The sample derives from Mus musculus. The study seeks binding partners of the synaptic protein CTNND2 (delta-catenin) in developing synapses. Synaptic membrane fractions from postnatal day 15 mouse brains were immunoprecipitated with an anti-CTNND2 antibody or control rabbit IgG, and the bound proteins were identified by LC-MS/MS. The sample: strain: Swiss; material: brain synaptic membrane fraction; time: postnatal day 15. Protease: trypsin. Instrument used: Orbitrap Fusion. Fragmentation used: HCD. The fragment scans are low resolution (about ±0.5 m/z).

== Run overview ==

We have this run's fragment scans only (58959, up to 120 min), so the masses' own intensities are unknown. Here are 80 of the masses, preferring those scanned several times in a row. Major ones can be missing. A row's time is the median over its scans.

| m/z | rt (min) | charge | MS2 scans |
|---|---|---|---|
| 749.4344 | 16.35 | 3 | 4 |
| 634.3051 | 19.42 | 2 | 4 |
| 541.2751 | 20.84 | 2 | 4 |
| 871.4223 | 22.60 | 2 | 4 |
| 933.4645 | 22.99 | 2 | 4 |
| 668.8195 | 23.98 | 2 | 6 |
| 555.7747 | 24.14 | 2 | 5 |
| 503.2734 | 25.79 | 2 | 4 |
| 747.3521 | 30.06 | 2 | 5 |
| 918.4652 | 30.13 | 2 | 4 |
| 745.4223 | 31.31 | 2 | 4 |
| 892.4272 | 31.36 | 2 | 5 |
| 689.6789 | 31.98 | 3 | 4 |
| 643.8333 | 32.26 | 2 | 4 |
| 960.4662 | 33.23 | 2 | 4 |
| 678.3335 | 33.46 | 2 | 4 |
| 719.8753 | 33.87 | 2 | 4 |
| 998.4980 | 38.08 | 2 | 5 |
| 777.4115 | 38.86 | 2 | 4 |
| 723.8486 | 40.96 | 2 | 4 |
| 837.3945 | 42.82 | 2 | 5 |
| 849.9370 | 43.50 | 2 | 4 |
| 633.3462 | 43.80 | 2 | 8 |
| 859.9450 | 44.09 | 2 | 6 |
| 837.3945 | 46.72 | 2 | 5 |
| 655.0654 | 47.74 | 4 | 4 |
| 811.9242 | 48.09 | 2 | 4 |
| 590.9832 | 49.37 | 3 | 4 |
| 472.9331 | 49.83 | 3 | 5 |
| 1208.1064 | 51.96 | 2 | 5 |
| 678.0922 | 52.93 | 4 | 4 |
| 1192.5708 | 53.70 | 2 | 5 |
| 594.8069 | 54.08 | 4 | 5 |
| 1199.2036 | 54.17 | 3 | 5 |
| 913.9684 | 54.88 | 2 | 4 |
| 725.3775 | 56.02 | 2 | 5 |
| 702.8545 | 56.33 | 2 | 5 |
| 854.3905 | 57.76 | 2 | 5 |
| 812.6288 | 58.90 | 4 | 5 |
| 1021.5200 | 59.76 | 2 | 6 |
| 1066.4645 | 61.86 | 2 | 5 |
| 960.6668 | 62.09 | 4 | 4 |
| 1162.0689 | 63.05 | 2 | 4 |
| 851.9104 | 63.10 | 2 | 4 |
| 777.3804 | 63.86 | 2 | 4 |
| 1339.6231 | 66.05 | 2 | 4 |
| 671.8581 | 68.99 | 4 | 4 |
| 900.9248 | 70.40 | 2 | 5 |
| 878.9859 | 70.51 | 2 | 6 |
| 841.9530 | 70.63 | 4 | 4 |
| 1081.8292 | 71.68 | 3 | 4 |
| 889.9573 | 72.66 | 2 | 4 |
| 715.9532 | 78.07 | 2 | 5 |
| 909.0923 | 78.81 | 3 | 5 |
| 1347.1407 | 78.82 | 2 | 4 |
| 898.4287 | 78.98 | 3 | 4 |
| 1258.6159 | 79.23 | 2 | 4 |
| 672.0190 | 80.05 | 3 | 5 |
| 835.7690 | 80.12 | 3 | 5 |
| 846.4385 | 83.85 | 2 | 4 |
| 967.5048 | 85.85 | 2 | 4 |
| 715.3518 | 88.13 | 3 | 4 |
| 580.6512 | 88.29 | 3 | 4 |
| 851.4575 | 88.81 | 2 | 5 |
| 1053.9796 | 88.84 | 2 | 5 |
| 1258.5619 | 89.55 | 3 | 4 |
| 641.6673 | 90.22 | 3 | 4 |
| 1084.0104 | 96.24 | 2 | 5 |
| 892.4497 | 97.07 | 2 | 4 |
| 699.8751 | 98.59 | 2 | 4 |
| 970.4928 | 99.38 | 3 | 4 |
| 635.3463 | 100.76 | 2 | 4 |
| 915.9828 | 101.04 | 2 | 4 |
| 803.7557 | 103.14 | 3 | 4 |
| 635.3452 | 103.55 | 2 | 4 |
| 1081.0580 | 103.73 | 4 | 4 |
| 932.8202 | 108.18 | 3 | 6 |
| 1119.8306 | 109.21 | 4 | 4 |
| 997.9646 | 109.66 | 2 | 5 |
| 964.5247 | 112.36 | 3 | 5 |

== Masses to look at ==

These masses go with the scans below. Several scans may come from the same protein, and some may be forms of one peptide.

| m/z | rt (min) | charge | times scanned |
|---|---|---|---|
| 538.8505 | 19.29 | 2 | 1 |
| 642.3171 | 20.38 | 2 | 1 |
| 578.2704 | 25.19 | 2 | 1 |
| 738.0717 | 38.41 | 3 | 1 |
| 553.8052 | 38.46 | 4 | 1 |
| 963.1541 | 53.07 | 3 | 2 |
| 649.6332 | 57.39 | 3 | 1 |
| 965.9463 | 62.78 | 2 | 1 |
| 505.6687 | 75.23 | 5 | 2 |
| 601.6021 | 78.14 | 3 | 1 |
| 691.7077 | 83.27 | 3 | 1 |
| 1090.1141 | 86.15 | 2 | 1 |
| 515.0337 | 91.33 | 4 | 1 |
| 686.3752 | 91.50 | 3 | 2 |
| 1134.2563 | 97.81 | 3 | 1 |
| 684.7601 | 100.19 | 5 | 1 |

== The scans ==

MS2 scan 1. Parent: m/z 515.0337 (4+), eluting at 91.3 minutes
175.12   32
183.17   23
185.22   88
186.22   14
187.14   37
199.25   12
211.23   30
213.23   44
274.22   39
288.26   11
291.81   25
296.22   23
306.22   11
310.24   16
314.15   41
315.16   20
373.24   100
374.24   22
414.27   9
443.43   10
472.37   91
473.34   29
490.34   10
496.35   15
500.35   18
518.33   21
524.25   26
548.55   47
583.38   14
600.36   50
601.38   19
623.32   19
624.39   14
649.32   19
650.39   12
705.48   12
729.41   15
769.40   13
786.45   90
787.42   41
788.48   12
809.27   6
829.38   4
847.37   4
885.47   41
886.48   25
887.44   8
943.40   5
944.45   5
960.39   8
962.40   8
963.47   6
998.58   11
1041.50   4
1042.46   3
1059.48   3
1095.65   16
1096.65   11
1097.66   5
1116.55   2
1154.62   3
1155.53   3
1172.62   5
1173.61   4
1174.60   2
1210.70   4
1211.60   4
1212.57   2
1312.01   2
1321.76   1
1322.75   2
Interpreted peaks: y1 = 175.12, y2 = 274.22, y3 = 373.24, y3++ = 187.14, y4 = 472.37, y5 = 600.36, y6 = 729.41, y7 = 786.45, y8 = 885.47, y8++ = 443.43, y9 = 998.58, y10 = 1095.65, y10++ = 548.55, y11 = 1210.70, b2 = 213.23, b5 = 518.33, b6 = 649.32, b8 = 847.37, b9 = 962.40, b10 = 1059.48, b11 = 1172.62, y5-NH3 = 583.38, y7-NH3 = 769.40, b8-H2O = 829.38, b9-H2O = 944.45, b10-H2O = 1041.50, b11-H2O = 1154.62, a2 = 185.22, a5 = 490.34, y3 iso1 = 374.24, y4 iso1 = 473.34, y5 iso1 = 601.38, y7 iso1 = 787.42, y8 iso1 = 886.48, b9 iso1 = 963.47, y10 iso1 = 1096.65, b11-H2O iso1 = 1155.53, b11 iso1 = 1173.61
Peptide matches:
#1 VIFTGMPTDPLVGEQVVVR (0.99)
Source protein: Myotubularin-related protein 5 (Sbf1, Q6ZPE2)

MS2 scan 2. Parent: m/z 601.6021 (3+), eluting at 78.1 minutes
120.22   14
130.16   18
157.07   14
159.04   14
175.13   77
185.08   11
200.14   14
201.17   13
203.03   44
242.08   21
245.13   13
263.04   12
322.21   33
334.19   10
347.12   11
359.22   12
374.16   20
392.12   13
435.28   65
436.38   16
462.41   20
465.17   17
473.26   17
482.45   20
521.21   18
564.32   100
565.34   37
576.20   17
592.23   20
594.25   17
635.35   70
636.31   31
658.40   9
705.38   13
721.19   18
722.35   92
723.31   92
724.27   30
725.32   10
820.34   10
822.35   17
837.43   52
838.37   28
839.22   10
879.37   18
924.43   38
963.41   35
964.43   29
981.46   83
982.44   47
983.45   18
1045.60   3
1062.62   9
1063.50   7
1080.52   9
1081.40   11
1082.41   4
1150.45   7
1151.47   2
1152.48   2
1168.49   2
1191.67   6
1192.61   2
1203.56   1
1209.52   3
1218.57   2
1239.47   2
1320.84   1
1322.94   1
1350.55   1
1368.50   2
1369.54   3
Interpreted peaks: y1 = 175.13, y2 = 322.21, y3 = 435.28, y4 = 564.32, y5 = 635.35, y6 = 722.35, y7 = 837.43, y8 = 924.43, y9 = 981.46, y10 = 1080.52, y11 = 1209.52, b2 = 203.03, b4 = 465.17, b5 = 594.25, b7 = 822.35, b8 = 879.37, b10 = 1081.40, b11 = 1168.49, b12 = 1239.47, b13 = 1368.50, y1-H2O = 157.07, y6-NH3 = 705.38, y7-NH3 = 820.34, y9-H2O++ = 482.45, y11-H2O = 1191.67, b2-H2O = 185.08, b11-H2O = 1150.45, immonium F = 120.22, y3 iso1 = 436.38, y4 iso1 = 565.34, y5 iso1 = 636.31, y7 iso1 = 838.37, y9 iso1 = 982.44, b10 iso1 = 1082.41, b11-H2O iso1 = 1151.47, y11-H2O iso1 = 1192.61
Peptide matches:
#1 MAFDEEVGSDSAELFR (0.99)
Source protein: Myotubularin-related protein 5 (Sbf1, Q6ZPE2)

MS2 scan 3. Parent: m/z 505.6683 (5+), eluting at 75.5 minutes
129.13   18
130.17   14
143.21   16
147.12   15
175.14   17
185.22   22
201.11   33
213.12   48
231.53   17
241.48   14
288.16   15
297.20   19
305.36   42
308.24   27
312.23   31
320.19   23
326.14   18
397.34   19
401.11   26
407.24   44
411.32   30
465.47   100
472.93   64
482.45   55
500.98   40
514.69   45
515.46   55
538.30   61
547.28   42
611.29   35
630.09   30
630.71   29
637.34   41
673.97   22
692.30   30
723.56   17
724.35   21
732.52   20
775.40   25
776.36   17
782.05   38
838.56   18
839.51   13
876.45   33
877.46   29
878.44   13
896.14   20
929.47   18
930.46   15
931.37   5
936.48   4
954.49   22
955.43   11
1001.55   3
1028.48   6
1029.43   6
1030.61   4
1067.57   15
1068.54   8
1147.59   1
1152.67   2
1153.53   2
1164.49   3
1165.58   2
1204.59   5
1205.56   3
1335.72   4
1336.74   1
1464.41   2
Interpreted peaks: y1 = 175.14, y2 = 312.23, y3 = 411.32, y4 = 482.45, y5 = 611.29, y6 = 724.35, y8 = 954.49, y9 = 1067.57, y10 = 1204.59, y11 = 1335.72, y12++ = 732.52, y13++ = 782.05, y14++ = 838.56, y15++ = 896.14, y16+++ = 630.09, b3 = 308.24, b4 = 407.24, b5 = 538.30, b6 = 637.34, y8-H2O = 936.48, y12-H2O++ = 723.56, a2 = 143.21, y8 iso1 = 955.43, y9 iso1 = 1068.54, y10 iso1 = 1205.56, y11 iso1 = 1336.74
Peptide matches:
#1 GLHVMVPDIVQMHIETLEAVHR (0.99)
Source protein: Myotubularin-related protein 5 (Sbf1, Q6ZPE2)

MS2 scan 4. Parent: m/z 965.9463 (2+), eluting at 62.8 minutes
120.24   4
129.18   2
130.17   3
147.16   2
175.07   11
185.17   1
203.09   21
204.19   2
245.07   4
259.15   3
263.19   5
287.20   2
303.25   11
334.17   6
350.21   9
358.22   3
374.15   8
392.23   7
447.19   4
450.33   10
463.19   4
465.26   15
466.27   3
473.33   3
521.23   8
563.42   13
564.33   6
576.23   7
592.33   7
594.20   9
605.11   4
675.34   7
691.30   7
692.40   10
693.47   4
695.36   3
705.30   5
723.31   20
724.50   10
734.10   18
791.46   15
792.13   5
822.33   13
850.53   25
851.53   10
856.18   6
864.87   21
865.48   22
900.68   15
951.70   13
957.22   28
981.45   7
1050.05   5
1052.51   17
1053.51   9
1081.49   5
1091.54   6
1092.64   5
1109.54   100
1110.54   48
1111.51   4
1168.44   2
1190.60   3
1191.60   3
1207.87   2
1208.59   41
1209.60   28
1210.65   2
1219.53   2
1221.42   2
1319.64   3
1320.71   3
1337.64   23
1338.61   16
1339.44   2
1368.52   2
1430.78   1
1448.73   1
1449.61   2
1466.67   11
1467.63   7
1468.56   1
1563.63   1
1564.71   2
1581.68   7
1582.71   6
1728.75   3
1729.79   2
Compared with scan 2, the neutral mass is about 128.09 Da heavier. The peaks in common include scan 2's b2, b4, b5, b7, b10, b11 and b13. Shifted by that mass: scan 2's y1 to 303.25 (y2 here), y2 to 450.33 (y3 here), y3 to 563.42 (y4 here), y4 to 692.40 (y5 here), y6 to 850.53 (y7 here).
Interpreted peaks: y1 = 147.16, y2 = 303.25, y3 = 450.33, y4 = 563.42, y5 = 692.40, y7 = 850.53, y9 = 1052.51, y10 = 1109.54, y11 = 1208.59, y12 = 1337.64, y13 = 1466.67, y13++ = 734.10, y14 = 1581.68, y14++ = 791.46, y15 = 1728.75, y15++ = 864.87, y16++ = 900.68, b2 = 203.09, b3 = 350.21, b4 = 465.26, b5 = 594.20, b6 = 723.31, b7 = 822.33, b10 = 1081.49, b11 = 1168.44, b13 = 1368.52, y1-H2O = 129.18, y1-NH3 = 130.17, y5-NH3 = 675.34, y10-H2O = 1091.54, y11-H2O = 1190.60, y11-NH3 = 1191.60, y12-H2O = 1319.64, y13-H2O = 1448.73, y14-NH3 = 1564.71, b2-H2O = 185.17, b4-H2O = 447.19, b5-H2O = 576.23, b6-H2O = 705.30, b12-H2O = 1221.42, a2 = 175.07, a6 = 695.36, precursor-H2O++ = 957.22, b4 iso1 = 466.27, y4 iso1 = 564.33, y5 iso1 = 693.47, b6 iso1 = 724.50, y7 iso1 = 851.53, y9 iso1 = 1053.51, y10 iso1 = 1110.54, y11 iso1 = 1209.60, y12 iso1 = 1338.61, y13 iso1 = 1467.63, y14 iso1 = 1582.71, y15 iso1 = 1729.79
Peptide matches:
#1 MAFDEEVGSDSAELFRK (0.99)
Source protein: Myotubularin-related protein 5 (Sbf1, Q6ZPE2)

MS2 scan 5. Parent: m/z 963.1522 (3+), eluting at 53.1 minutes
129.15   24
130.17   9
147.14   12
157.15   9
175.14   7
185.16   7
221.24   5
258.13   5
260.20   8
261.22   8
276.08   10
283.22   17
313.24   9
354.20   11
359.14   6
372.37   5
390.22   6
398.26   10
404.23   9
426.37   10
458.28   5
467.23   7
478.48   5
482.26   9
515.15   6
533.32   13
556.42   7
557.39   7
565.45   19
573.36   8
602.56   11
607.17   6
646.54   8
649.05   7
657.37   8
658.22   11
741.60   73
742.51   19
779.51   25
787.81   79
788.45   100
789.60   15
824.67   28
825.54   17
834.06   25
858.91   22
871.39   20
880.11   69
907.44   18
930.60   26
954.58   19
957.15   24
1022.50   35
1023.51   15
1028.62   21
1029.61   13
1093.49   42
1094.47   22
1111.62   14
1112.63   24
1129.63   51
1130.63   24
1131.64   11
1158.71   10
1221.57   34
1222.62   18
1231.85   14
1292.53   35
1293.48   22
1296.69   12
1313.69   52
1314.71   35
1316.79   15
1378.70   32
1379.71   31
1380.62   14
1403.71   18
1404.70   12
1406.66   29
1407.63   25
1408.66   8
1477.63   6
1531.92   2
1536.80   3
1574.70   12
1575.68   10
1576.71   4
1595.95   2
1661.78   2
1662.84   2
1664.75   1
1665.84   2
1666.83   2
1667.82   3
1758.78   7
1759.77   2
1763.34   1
Interpreted peaks: y1 = 147.14, y2 = 276.08, y3 = 404.23, y4 = 533.32, y8 = 907.44, y9 = 1022.50, y10 = 1093.49, y11 = 1221.57, y12 = 1292.53, y14 = 1477.63, y15 = 1574.70, y15++ = 787.81, y16 = 1661.78, y17 = 1758.78, y17++ = 880.11, y18++ = 930.60, y23++ = 1231.85, y25++ = 1316.79, b2 = 157.15, b4 = 313.24, b5 = 426.37, b6 = 573.36, b10 = 1028.62, b11 = 1129.63, b11++ = 565.45, b13 = 1313.69, b13++ = 657.37, b16 = 1595.95, b17++ = 834.06, y2-H2O = 258.13, y13-NH3 = 1403.71, y27-H2O++ = 1406.66, b11-H2O = 1111.62, b13-NH3 = 1296.69, a5 = 398.26, a2 or y1-H2O = 129.15, b11-NH3 or b23-H2O++ = 1112.63, precursor-H2O+++ = 957.15, y9 iso1 = 1023.51, b10 iso1 = 1029.61, y10 iso1 = 1094.47, b11 iso1 = 1130.63, y11 iso1 = 1222.62, y12 iso1 = 1293.48, b13 iso1 = 1314.71, y13-NH3 iso1 = 1404.70, y15 iso1 = 1575.68, y17 iso1 = 1759.77
Peptide matches:
#1 GVVGLFK[Methyl]AQNTPSPGQAQADSSSLEQEK (0.85)
Source protein: Myotubularin-related protein 5 (Sbf1, Q6ZPE2)

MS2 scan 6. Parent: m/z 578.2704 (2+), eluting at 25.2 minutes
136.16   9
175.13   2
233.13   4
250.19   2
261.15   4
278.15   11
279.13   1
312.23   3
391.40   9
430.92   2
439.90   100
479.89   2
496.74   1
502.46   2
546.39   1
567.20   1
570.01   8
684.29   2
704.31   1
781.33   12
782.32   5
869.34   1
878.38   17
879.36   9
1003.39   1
Interpreted peaks: y1 = 175.13, y2 = 312.23, y5 = 684.29, y6 = 781.33, y6++ = 391.40, y7 = 878.38, y7++ = 439.90, b2 = 278.15, y7-H2O++ = 430.92, b2-NH3 = 261.15, precursor-NH3++ = 570.01, y6 iso1 = 782.32, y7 iso1 = 879.36
Peptide matches:
#1 YNPPGWEHR (0.99)
Source protein: Myotubularin-related protein 5 (Sbf1, Q6ZPE2)

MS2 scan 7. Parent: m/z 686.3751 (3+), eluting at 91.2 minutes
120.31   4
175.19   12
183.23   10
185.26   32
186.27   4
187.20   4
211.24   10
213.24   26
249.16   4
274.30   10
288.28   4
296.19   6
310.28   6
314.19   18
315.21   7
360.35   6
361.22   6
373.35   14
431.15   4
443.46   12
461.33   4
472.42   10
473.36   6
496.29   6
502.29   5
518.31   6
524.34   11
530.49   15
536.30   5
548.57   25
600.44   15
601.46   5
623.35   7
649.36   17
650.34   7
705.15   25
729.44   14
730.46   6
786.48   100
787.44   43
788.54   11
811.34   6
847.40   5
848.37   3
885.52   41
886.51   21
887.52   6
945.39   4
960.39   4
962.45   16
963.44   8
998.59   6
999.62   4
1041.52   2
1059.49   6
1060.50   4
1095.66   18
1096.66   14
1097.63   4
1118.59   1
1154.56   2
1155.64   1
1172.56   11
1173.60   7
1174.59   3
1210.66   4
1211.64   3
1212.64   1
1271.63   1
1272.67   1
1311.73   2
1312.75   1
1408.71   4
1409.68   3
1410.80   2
Same neutral mass as scan 1, in a different charge state and at about the same time. Recurring here: that scan's y6, y7, y8, y8++, y9, y10, y10++ and y11.
Interpreted peaks: y1 = 175.19, y2 = 274.30, y3 = 373.35, y3++ = 187.20, y4 = 472.42, y5 = 600.44, y6 = 729.44, y7 = 786.48, y8 = 885.52, y8++ = 443.46, y9 = 998.59, y10 = 1095.66, y10++ = 548.57, y11 = 1210.66, y12 = 1311.73, y13 = 1408.71, y13++ = 705.15, b2 = 213.24, b3 = 360.35, b4 = 461.33, b5 = 518.31, b6 = 649.36, b8 = 847.40, b9 = 962.45, b10 = 1059.49, b10++ = 530.49, b11 = 1172.56, b12 = 1271.63, b10-H2O = 1041.52, a2 = 185.26, y5 iso1 = 601.46, b6 iso1 = 650.34, y6 iso1 = 730.46, y7 iso1 = 787.44, b8 iso1 = 848.37, y8 iso1 = 886.51, b9 iso1 = 963.44, y9 iso1 = 999.62, b10 iso1 = 1060.50, y10 iso1 = 1096.66, b11 iso1 = 1173.60, y11 iso1 = 1211.64, y12 iso1 = 1312.75, y13 iso1 = 1409.68
Peptide matches:
#1 VIFTGMPTDPLVGEQVVVR (0.99)
Source protein: Myotubularin-related protein 5 (Sbf1, Q6ZPE2)

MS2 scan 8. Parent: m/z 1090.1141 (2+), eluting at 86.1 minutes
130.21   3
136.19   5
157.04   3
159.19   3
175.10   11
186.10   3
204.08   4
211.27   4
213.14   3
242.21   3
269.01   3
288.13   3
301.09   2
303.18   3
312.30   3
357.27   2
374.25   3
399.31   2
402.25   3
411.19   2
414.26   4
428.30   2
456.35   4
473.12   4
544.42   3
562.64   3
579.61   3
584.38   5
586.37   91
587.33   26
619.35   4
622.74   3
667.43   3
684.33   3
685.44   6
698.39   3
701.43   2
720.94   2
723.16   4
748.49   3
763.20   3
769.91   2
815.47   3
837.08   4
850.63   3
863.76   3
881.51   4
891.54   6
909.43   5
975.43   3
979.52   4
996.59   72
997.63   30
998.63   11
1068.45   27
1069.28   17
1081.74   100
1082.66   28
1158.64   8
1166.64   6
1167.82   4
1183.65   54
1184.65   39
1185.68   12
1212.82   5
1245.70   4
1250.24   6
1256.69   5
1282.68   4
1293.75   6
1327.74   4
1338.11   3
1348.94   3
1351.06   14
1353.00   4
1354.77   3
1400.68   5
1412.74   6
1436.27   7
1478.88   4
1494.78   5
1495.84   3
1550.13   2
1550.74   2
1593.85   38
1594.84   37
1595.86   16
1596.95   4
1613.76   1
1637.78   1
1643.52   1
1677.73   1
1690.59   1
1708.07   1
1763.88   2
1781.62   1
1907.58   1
Interpreted peaks: y1 = 175.10, y2 = 288.13, y5 = 586.37, y6 = 701.43, y10 = 1183.65, y13 = 1494.78, y14 = 1595.86, b3 = 357.27, b4 = 456.35, b5 = 584.38, b6 = 685.44, b8 = 881.51, b9 = 996.59, b13 = 1478.88, b14 = 1593.85, b16 = 1763.88, y1-H2O = 157.04, y3-NH3 = 399.31, y6-NH3 = 684.33, y10-NH3 = 1166.64, b6-H2O = 667.43, b9-NH3 = 979.52, a2 = 242.21, a4 = 428.30, y5 iso1 = 587.33, b9 iso1 = 997.63, y10-NH3 iso1 = 1167.82, y10 iso1 = 1184.65, y13 iso1 = 1495.84, b14 iso1 = 1594.84, y14 iso1 = 1596.95
Peptide matches:
#1 RISVQTPVDQLLQDGLQLR (0.99)
Source protein: Myotubularin-related protein 5 (Sbf1, Q6ZPE2)

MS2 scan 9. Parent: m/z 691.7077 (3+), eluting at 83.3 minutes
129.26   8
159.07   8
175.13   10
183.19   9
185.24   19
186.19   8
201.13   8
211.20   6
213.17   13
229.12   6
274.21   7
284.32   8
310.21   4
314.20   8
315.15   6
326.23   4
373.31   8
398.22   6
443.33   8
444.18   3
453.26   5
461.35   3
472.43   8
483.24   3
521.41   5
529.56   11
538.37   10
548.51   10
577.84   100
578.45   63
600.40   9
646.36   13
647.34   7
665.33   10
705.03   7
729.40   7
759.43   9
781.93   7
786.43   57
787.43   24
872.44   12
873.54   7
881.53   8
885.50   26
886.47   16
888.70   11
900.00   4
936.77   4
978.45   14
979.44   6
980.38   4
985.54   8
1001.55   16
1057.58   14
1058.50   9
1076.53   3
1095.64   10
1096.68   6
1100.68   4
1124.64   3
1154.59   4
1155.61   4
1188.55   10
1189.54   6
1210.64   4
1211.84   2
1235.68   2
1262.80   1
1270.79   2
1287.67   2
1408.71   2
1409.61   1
Compared with scan 1, the neutral mass is about 16.00 Da heavier. The peaks in common include scan 1's y4, y5, y6, y7, y8, y10, y10++ and y11. Moved by the same mass: that scan's b6 to 665.33, b9 to 978.45, b11 to 1188.55.
Interpreted peaks: y1 = 175.13, y2 = 274.21, y3 = 373.31, y4 = 472.43, y5 = 600.40, y6 = 729.40, y7 = 786.43, y8 = 885.50, y10 = 1095.64, y10++ = 548.51, y11 = 1210.64, y13 = 1408.71, y13++ = 705.03, b2 = 213.17, b4 = 461.35, b6 = 665.33, b9 = 978.45, b10++ = 538.37, b11 = 1188.55, b12 = 1287.67, b10-H2O = 1057.58, a2 = 185.24, y7 iso1 = 787.43, y8 iso1 = 886.47, b9 iso1 = 979.44, b10-H2O iso1 = 1058.50, y10 iso1 = 1096.68, b11 iso1 = 1189.54, y13 iso1 = 1409.61
Peptide matches:
#1 VIFTGM[Oxidation]PTDPLVGEQVVVR (0.99)
Source protein: Myotubularin-related protein 5 (Sbf1, Q6ZPE2)

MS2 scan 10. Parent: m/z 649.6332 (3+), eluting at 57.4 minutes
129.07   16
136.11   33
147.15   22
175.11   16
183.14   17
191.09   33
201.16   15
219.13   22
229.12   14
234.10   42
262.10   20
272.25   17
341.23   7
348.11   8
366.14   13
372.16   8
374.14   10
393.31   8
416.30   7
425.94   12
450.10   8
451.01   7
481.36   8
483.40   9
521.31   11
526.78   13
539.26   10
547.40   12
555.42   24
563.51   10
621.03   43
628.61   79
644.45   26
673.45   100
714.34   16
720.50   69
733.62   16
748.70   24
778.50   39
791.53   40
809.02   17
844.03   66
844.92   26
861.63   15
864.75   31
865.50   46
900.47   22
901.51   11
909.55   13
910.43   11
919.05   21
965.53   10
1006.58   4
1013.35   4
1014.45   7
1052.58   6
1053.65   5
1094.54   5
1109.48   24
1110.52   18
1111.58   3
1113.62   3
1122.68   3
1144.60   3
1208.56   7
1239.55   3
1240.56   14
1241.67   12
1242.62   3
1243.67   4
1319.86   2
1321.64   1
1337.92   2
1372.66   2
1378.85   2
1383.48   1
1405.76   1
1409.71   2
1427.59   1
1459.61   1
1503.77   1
Against scan 4, this peptide measures about 16.00 Da heavier. Recurring here: that scan's y4, y9, y10, y11, y12, y14++, y15++ and y16++. Shifted by that mass: scan 4's b2 to 219.13, b3 to 366.14, b4 to 481.36.
Interpreted peaks: y1 = 147.15, y3 = 450.10, y4 = 563.51, y7++ = 425.94, y8 = 965.53, y8++ = 483.40, y9 = 1052.58, y9++ = 526.78, y10 = 1109.48, y10++ = 555.42, y11 = 1208.56, y12 = 1337.92, y14++ = 791.53, y15++ = 864.75, y16++ = 900.47, b2 = 219.13, b3 = 366.14, b4 = 481.36, b12++ = 628.61, y1-H2O = 129.07, b2-H2O = 201.16, b3-H2O = 348.11, a2 = 191.09, y10 iso1 = 1110.52
Peptide matches:
#1 M[Oxidation]AFDEEVGSDSAELFRK (0.99)
Source protein: Myotubularin-related protein 5 (Sbf1, Q6ZPE2)

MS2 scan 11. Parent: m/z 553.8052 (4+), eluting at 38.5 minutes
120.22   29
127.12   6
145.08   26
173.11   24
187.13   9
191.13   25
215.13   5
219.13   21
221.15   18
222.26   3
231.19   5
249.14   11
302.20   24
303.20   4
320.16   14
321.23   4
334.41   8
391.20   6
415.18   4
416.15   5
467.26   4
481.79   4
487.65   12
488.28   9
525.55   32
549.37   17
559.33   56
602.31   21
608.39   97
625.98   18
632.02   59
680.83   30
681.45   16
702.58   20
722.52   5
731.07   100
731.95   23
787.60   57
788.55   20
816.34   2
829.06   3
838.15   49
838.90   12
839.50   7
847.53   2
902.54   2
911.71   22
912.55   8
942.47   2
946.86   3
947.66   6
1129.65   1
Interpreted peaks: y11+++ = 416.15, y13++ = 702.58, y14++ = 731.07, y14+++ = 487.65, y15++ = 787.60, y15+++ = 525.55, y16++ = 838.15, y16+++ = 559.33, y17++ = 911.71, y17+++ = 608.39, y18++ = 946.86, y18+++ = 632.02, b2 = 173.11, b3 = 320.16, b4 = 391.20, y2-NH3 = 231.19, y16-H2O++ = 829.06, y17-H2O++ = 902.54, b3-H2O = 302.20, a2 = 145.08, b14++ or y19+++ = 680.83, precursor-H2O++++ = 549.37, immonium F = 120.22
Peptide matches:
#1 ATFAFTLGSAHTPGRPPRVTK (0.90)
Source protein: Myotubularin-related protein 5 (Sbf1, Q6ZPE2)

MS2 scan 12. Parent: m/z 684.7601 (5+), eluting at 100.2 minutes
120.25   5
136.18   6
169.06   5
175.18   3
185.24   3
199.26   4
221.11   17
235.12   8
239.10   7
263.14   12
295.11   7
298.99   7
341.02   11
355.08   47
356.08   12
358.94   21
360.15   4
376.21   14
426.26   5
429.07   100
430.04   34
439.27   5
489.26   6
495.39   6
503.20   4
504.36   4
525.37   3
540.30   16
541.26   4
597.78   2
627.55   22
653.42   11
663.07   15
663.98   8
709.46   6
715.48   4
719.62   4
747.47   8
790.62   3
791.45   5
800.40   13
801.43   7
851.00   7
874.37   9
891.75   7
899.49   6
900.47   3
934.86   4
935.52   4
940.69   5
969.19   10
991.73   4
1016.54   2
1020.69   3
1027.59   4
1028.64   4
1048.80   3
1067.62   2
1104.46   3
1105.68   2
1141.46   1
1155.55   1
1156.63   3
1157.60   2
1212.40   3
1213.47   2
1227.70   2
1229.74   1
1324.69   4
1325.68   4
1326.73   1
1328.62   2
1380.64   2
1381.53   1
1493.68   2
Interpreted peaks: y1 = 175.18, y3 = 439.27, y4 = 540.30, y5 = 653.42, y6 = 800.40, y9 = 1027.59, y10 = 1156.63, y11 = 1227.70, y12 = 1324.69, y12++ = 663.07, b2 = 263.14, b3 = 376.21, b4 = 489.26, b12 = 1328.62, b20++ = 934.86, b21++ = 991.73, a2 = 235.12, immonium Y = 136.18, y4 iso1 = 541.26, y6 iso1 = 801.43, y10 iso1 = 1157.60, y12 iso1 = 1325.68
Peptide matches:
#1 VYLLPDGREEGVGGSGGGPALLPAEGAVFLTTYR selected as M+1 (0.99)
Source protein: Myotubularin-related protein 5 (Sbf1, Q6ZPE2)

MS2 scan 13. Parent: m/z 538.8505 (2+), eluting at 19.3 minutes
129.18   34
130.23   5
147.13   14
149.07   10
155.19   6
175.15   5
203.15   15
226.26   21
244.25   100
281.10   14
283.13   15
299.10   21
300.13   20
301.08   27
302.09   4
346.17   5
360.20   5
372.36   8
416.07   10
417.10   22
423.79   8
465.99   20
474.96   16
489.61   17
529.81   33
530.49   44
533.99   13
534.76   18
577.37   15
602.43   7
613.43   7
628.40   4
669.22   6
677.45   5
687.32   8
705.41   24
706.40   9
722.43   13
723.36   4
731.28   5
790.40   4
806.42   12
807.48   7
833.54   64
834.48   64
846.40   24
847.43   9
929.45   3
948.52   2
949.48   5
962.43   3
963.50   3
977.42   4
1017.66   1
Interpreted peaks: y1 = 147.13, y2 = 244.25, y3 = 372.36, y5 = 613.43, b5 = 577.37, b6 = 705.41, b7 = 833.54, b8++ = 465.99, y2-H2O = 226.26, y7-NH3 = 790.40, b6-H2O = 687.32, a1 = 129.18, a6 = 677.45, precursor-H2O++ = 529.81, b6 iso1 = 706.40
Peptide matches:
#1 RLPPIQKPK (0.99)
Source protein: Myotubularin-related protein 5 (Sbf1, Q6ZPE2) (or a close relative)

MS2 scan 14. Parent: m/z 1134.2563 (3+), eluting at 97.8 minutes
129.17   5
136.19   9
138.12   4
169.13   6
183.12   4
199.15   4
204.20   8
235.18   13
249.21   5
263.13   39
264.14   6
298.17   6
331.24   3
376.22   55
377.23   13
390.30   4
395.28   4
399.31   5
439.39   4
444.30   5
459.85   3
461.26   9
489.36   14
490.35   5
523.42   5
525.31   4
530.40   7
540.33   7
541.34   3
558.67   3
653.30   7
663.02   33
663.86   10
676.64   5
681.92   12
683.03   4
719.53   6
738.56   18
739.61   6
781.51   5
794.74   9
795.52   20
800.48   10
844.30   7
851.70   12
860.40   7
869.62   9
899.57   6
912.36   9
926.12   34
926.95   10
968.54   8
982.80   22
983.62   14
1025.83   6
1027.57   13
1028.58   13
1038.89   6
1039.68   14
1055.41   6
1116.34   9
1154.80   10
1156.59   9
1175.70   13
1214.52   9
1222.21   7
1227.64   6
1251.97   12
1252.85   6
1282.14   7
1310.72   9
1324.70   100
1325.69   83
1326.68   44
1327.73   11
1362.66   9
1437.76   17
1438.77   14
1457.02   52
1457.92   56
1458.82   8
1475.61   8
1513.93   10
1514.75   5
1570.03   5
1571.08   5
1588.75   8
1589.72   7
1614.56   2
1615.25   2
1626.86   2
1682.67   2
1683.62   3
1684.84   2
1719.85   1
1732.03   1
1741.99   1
Interpreted peaks: y4 = 540.33, y5 = 653.30, y6 = 800.48, y7 = 899.57, y9 = 1027.57, y10 = 1156.59, y11 = 1227.64, y12 = 1324.70, y12++ = 663.02, y13 = 1437.76, y13++ = 719.53, y30++ = 1457.02, y32++ = 1570.03, b2 = 263.13, b3 = 376.22, b4 = 489.36, b12 = 1310.72, b18 = 1682.67, b20++ = 926.12, b21++ = 982.80, b27++ = 1251.97, a2 = 235.18, a4 = 461.26, immonium Y = 136.19, b3 iso1 = 377.23, b4 iso1 = 490.35, y4 iso1 = 541.34, y12 iso1 = 1325.69, y13 iso1 = 1438.77, b18 iso1 = 1683.62
Peptide matches:
#1 VYLLPD[Dehydrated]GREEGVGGSGGGPALLPAEGAVFLTTYR (0.60)
#2 VYLLPDGRE[Dehydrated]EGVGGSGGGPALLPAEGAVFLTTYR (0.15)
#3 VYLLPDGREE[Dehydrated]GVGGSGGGPALLPAEGAVFLTTYR (0.10)
The fragments leave the site open.
Source protein: Myotubularin-related protein 5 (Sbf1, Q6ZPE2)

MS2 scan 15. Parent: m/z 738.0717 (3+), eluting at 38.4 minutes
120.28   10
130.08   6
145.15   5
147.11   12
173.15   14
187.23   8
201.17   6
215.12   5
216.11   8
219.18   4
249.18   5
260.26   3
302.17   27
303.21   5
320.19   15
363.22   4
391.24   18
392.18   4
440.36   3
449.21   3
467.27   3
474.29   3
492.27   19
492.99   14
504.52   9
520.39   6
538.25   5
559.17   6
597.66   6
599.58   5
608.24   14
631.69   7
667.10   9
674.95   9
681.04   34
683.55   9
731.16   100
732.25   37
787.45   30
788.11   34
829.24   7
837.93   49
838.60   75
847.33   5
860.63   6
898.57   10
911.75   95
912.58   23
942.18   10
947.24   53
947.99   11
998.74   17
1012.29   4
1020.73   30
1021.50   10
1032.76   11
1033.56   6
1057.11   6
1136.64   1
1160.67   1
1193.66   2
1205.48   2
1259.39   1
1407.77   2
The same neutral mass as scan 11, in a different charge state and at about the same time. The peaks in common include scan 11's b4, y14++, y15++, y16++, y16+++, y17++, y17+++ and y18++.
Interpreted peaks: y1 = 147.11, y9++ = 504.52, y14++ = 731.16, y15++ = 787.45, y16++ = 837.93, y16+++ = 559.17, y17++ = 911.75, y17+++ = 608.24, y18++ = 947.24, y19++ = 1020.73, b2 = 173.15, b3 = 320.19, b4 = 391.24, b5 = 538.25, b12 = 1205.48, y1-NH3 = 130.08, y19-H2O+++ = 674.95, b3-H2O = 302.17, b5-H2O = 520.39, a2 = 145.15, a4 = 363.22, immonium F = 120.28, b4 iso1 = 392.18
Peptide matches:
#1 ATFAFTLGSAHTPGRPPRVTK (0.90)
Source protein: Myotubularin-related protein 5 (Sbf1, Q6ZPE2)

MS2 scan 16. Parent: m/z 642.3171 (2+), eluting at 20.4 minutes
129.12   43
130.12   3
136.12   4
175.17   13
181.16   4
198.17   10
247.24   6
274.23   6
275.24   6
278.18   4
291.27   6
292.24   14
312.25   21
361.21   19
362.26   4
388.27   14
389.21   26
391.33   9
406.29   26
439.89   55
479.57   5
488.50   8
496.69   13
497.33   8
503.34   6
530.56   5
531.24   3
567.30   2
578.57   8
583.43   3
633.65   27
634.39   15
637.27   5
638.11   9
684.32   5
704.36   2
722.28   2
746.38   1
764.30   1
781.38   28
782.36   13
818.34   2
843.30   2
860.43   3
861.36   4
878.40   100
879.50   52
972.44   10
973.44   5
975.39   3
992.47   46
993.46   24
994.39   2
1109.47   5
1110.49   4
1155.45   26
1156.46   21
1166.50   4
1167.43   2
Against scan 6, the neutral mass is about 128.09 Da heavier. Recurring here: that scan's y1, y2, y5, y6, y6++, y7 and y7++. Moved by the same mass: scan 6's b2 to 406.29 (b3 here).
Interpreted peaks: y1 = 175.17, y2 = 312.25, y5 = 684.32, y6 = 781.38, y6++ = 391.33, y7 = 878.40, y7++ = 439.89, y8 = 992.47, y8++ = 496.69, y9 = 1155.45, b2 = 292.24, b3 = 406.29, b4 = 503.34, b7 = 843.30, b8 = 972.44, b9 = 1109.47, y7-H2O = 860.43, y7-NH3 = 861.36, y8-NH3 = 975.39, b2-H2O = 274.23, b3-H2O = 388.27, b3-NH3 = 389.21, b5-NH3 = 583.43, precursor-H2O++ = 633.65, immonium Y = 136.12, y6 iso1 = 782.36, y7 iso1 = 879.50, b8 iso1 = 973.44, y8 iso1 = 993.46, b9 iso1 = 1110.49, y9 iso1 = 1156.46
Peptide matches:
#1 KYNPPGWEHR (0.99)
Source protein: Myotubularin-related protein 5 (Sbf1, Q6ZPE2)

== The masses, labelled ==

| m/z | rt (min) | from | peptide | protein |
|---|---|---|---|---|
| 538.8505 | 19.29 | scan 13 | RLPPIQKPK | Sbf1 (or a close relative) |
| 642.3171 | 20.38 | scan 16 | KYNPPGWEHR | Sbf1 |
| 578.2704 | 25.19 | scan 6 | YNPPGWEHR | Sbf1 |
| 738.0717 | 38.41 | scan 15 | ATFAFTLGSAHTPGRPPRVTK | Sbf1 |
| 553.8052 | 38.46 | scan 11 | ATFAFTLGSAHTPGRPPRVTK | Sbf1 |
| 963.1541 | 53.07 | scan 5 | GVVGLFK[Methyl]AQNTPSPGQAQADSSSLEQEK | Sbf1 |
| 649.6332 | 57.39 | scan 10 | M[Oxidation]AFDEEVGSDSAELFRK | Sbf1 |
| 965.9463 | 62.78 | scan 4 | MAFDEEVGSDSAELFRK | Sbf1 |
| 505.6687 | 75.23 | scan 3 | GLHVMVPDIVQMHIETLEAVHR | Sbf1 |
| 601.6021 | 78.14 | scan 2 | MAFDEEVGSDSAELFR | Sbf1 |
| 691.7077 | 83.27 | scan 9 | VIFTGM[Oxidation]PTDPLVGEQVVVR | Sbf1 |
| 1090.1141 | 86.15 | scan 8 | RISVQTPVDQLLQDGLQLR | Sbf1 |
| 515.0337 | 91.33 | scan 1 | VIFTGMPTDPLVGEQVVVR | Sbf1 |
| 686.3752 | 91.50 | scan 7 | VIFTGMPTDPLVGEQVVVR | Sbf1 |
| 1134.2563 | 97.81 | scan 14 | VYLLPD[Dehydrated]GREEGVGGSGGGPALLPAEGAVFLTTYR (site uncertain) | Sbf1 |
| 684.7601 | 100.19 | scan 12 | VYLLPDGREEGVGGSGGGPALLPAEGAVFLTTYR selected as M+1 | Sbf1 |

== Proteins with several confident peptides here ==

- Scans 1, 2, 3, 4, 5, 6, 7, 8, 9, 10, 11, 12, 13, 14, 15 and 16: 11 peptides of Myotubularin-related protein 5 (Sbf1, Q6ZPE2). These scans cover residues 850-871, 875-883, 902-954, 966-984, 993-1009, 1022-1042, 1072-1081 and 1216-1243 of its 1867 residues. 1 of the peptides could also come from a close relative.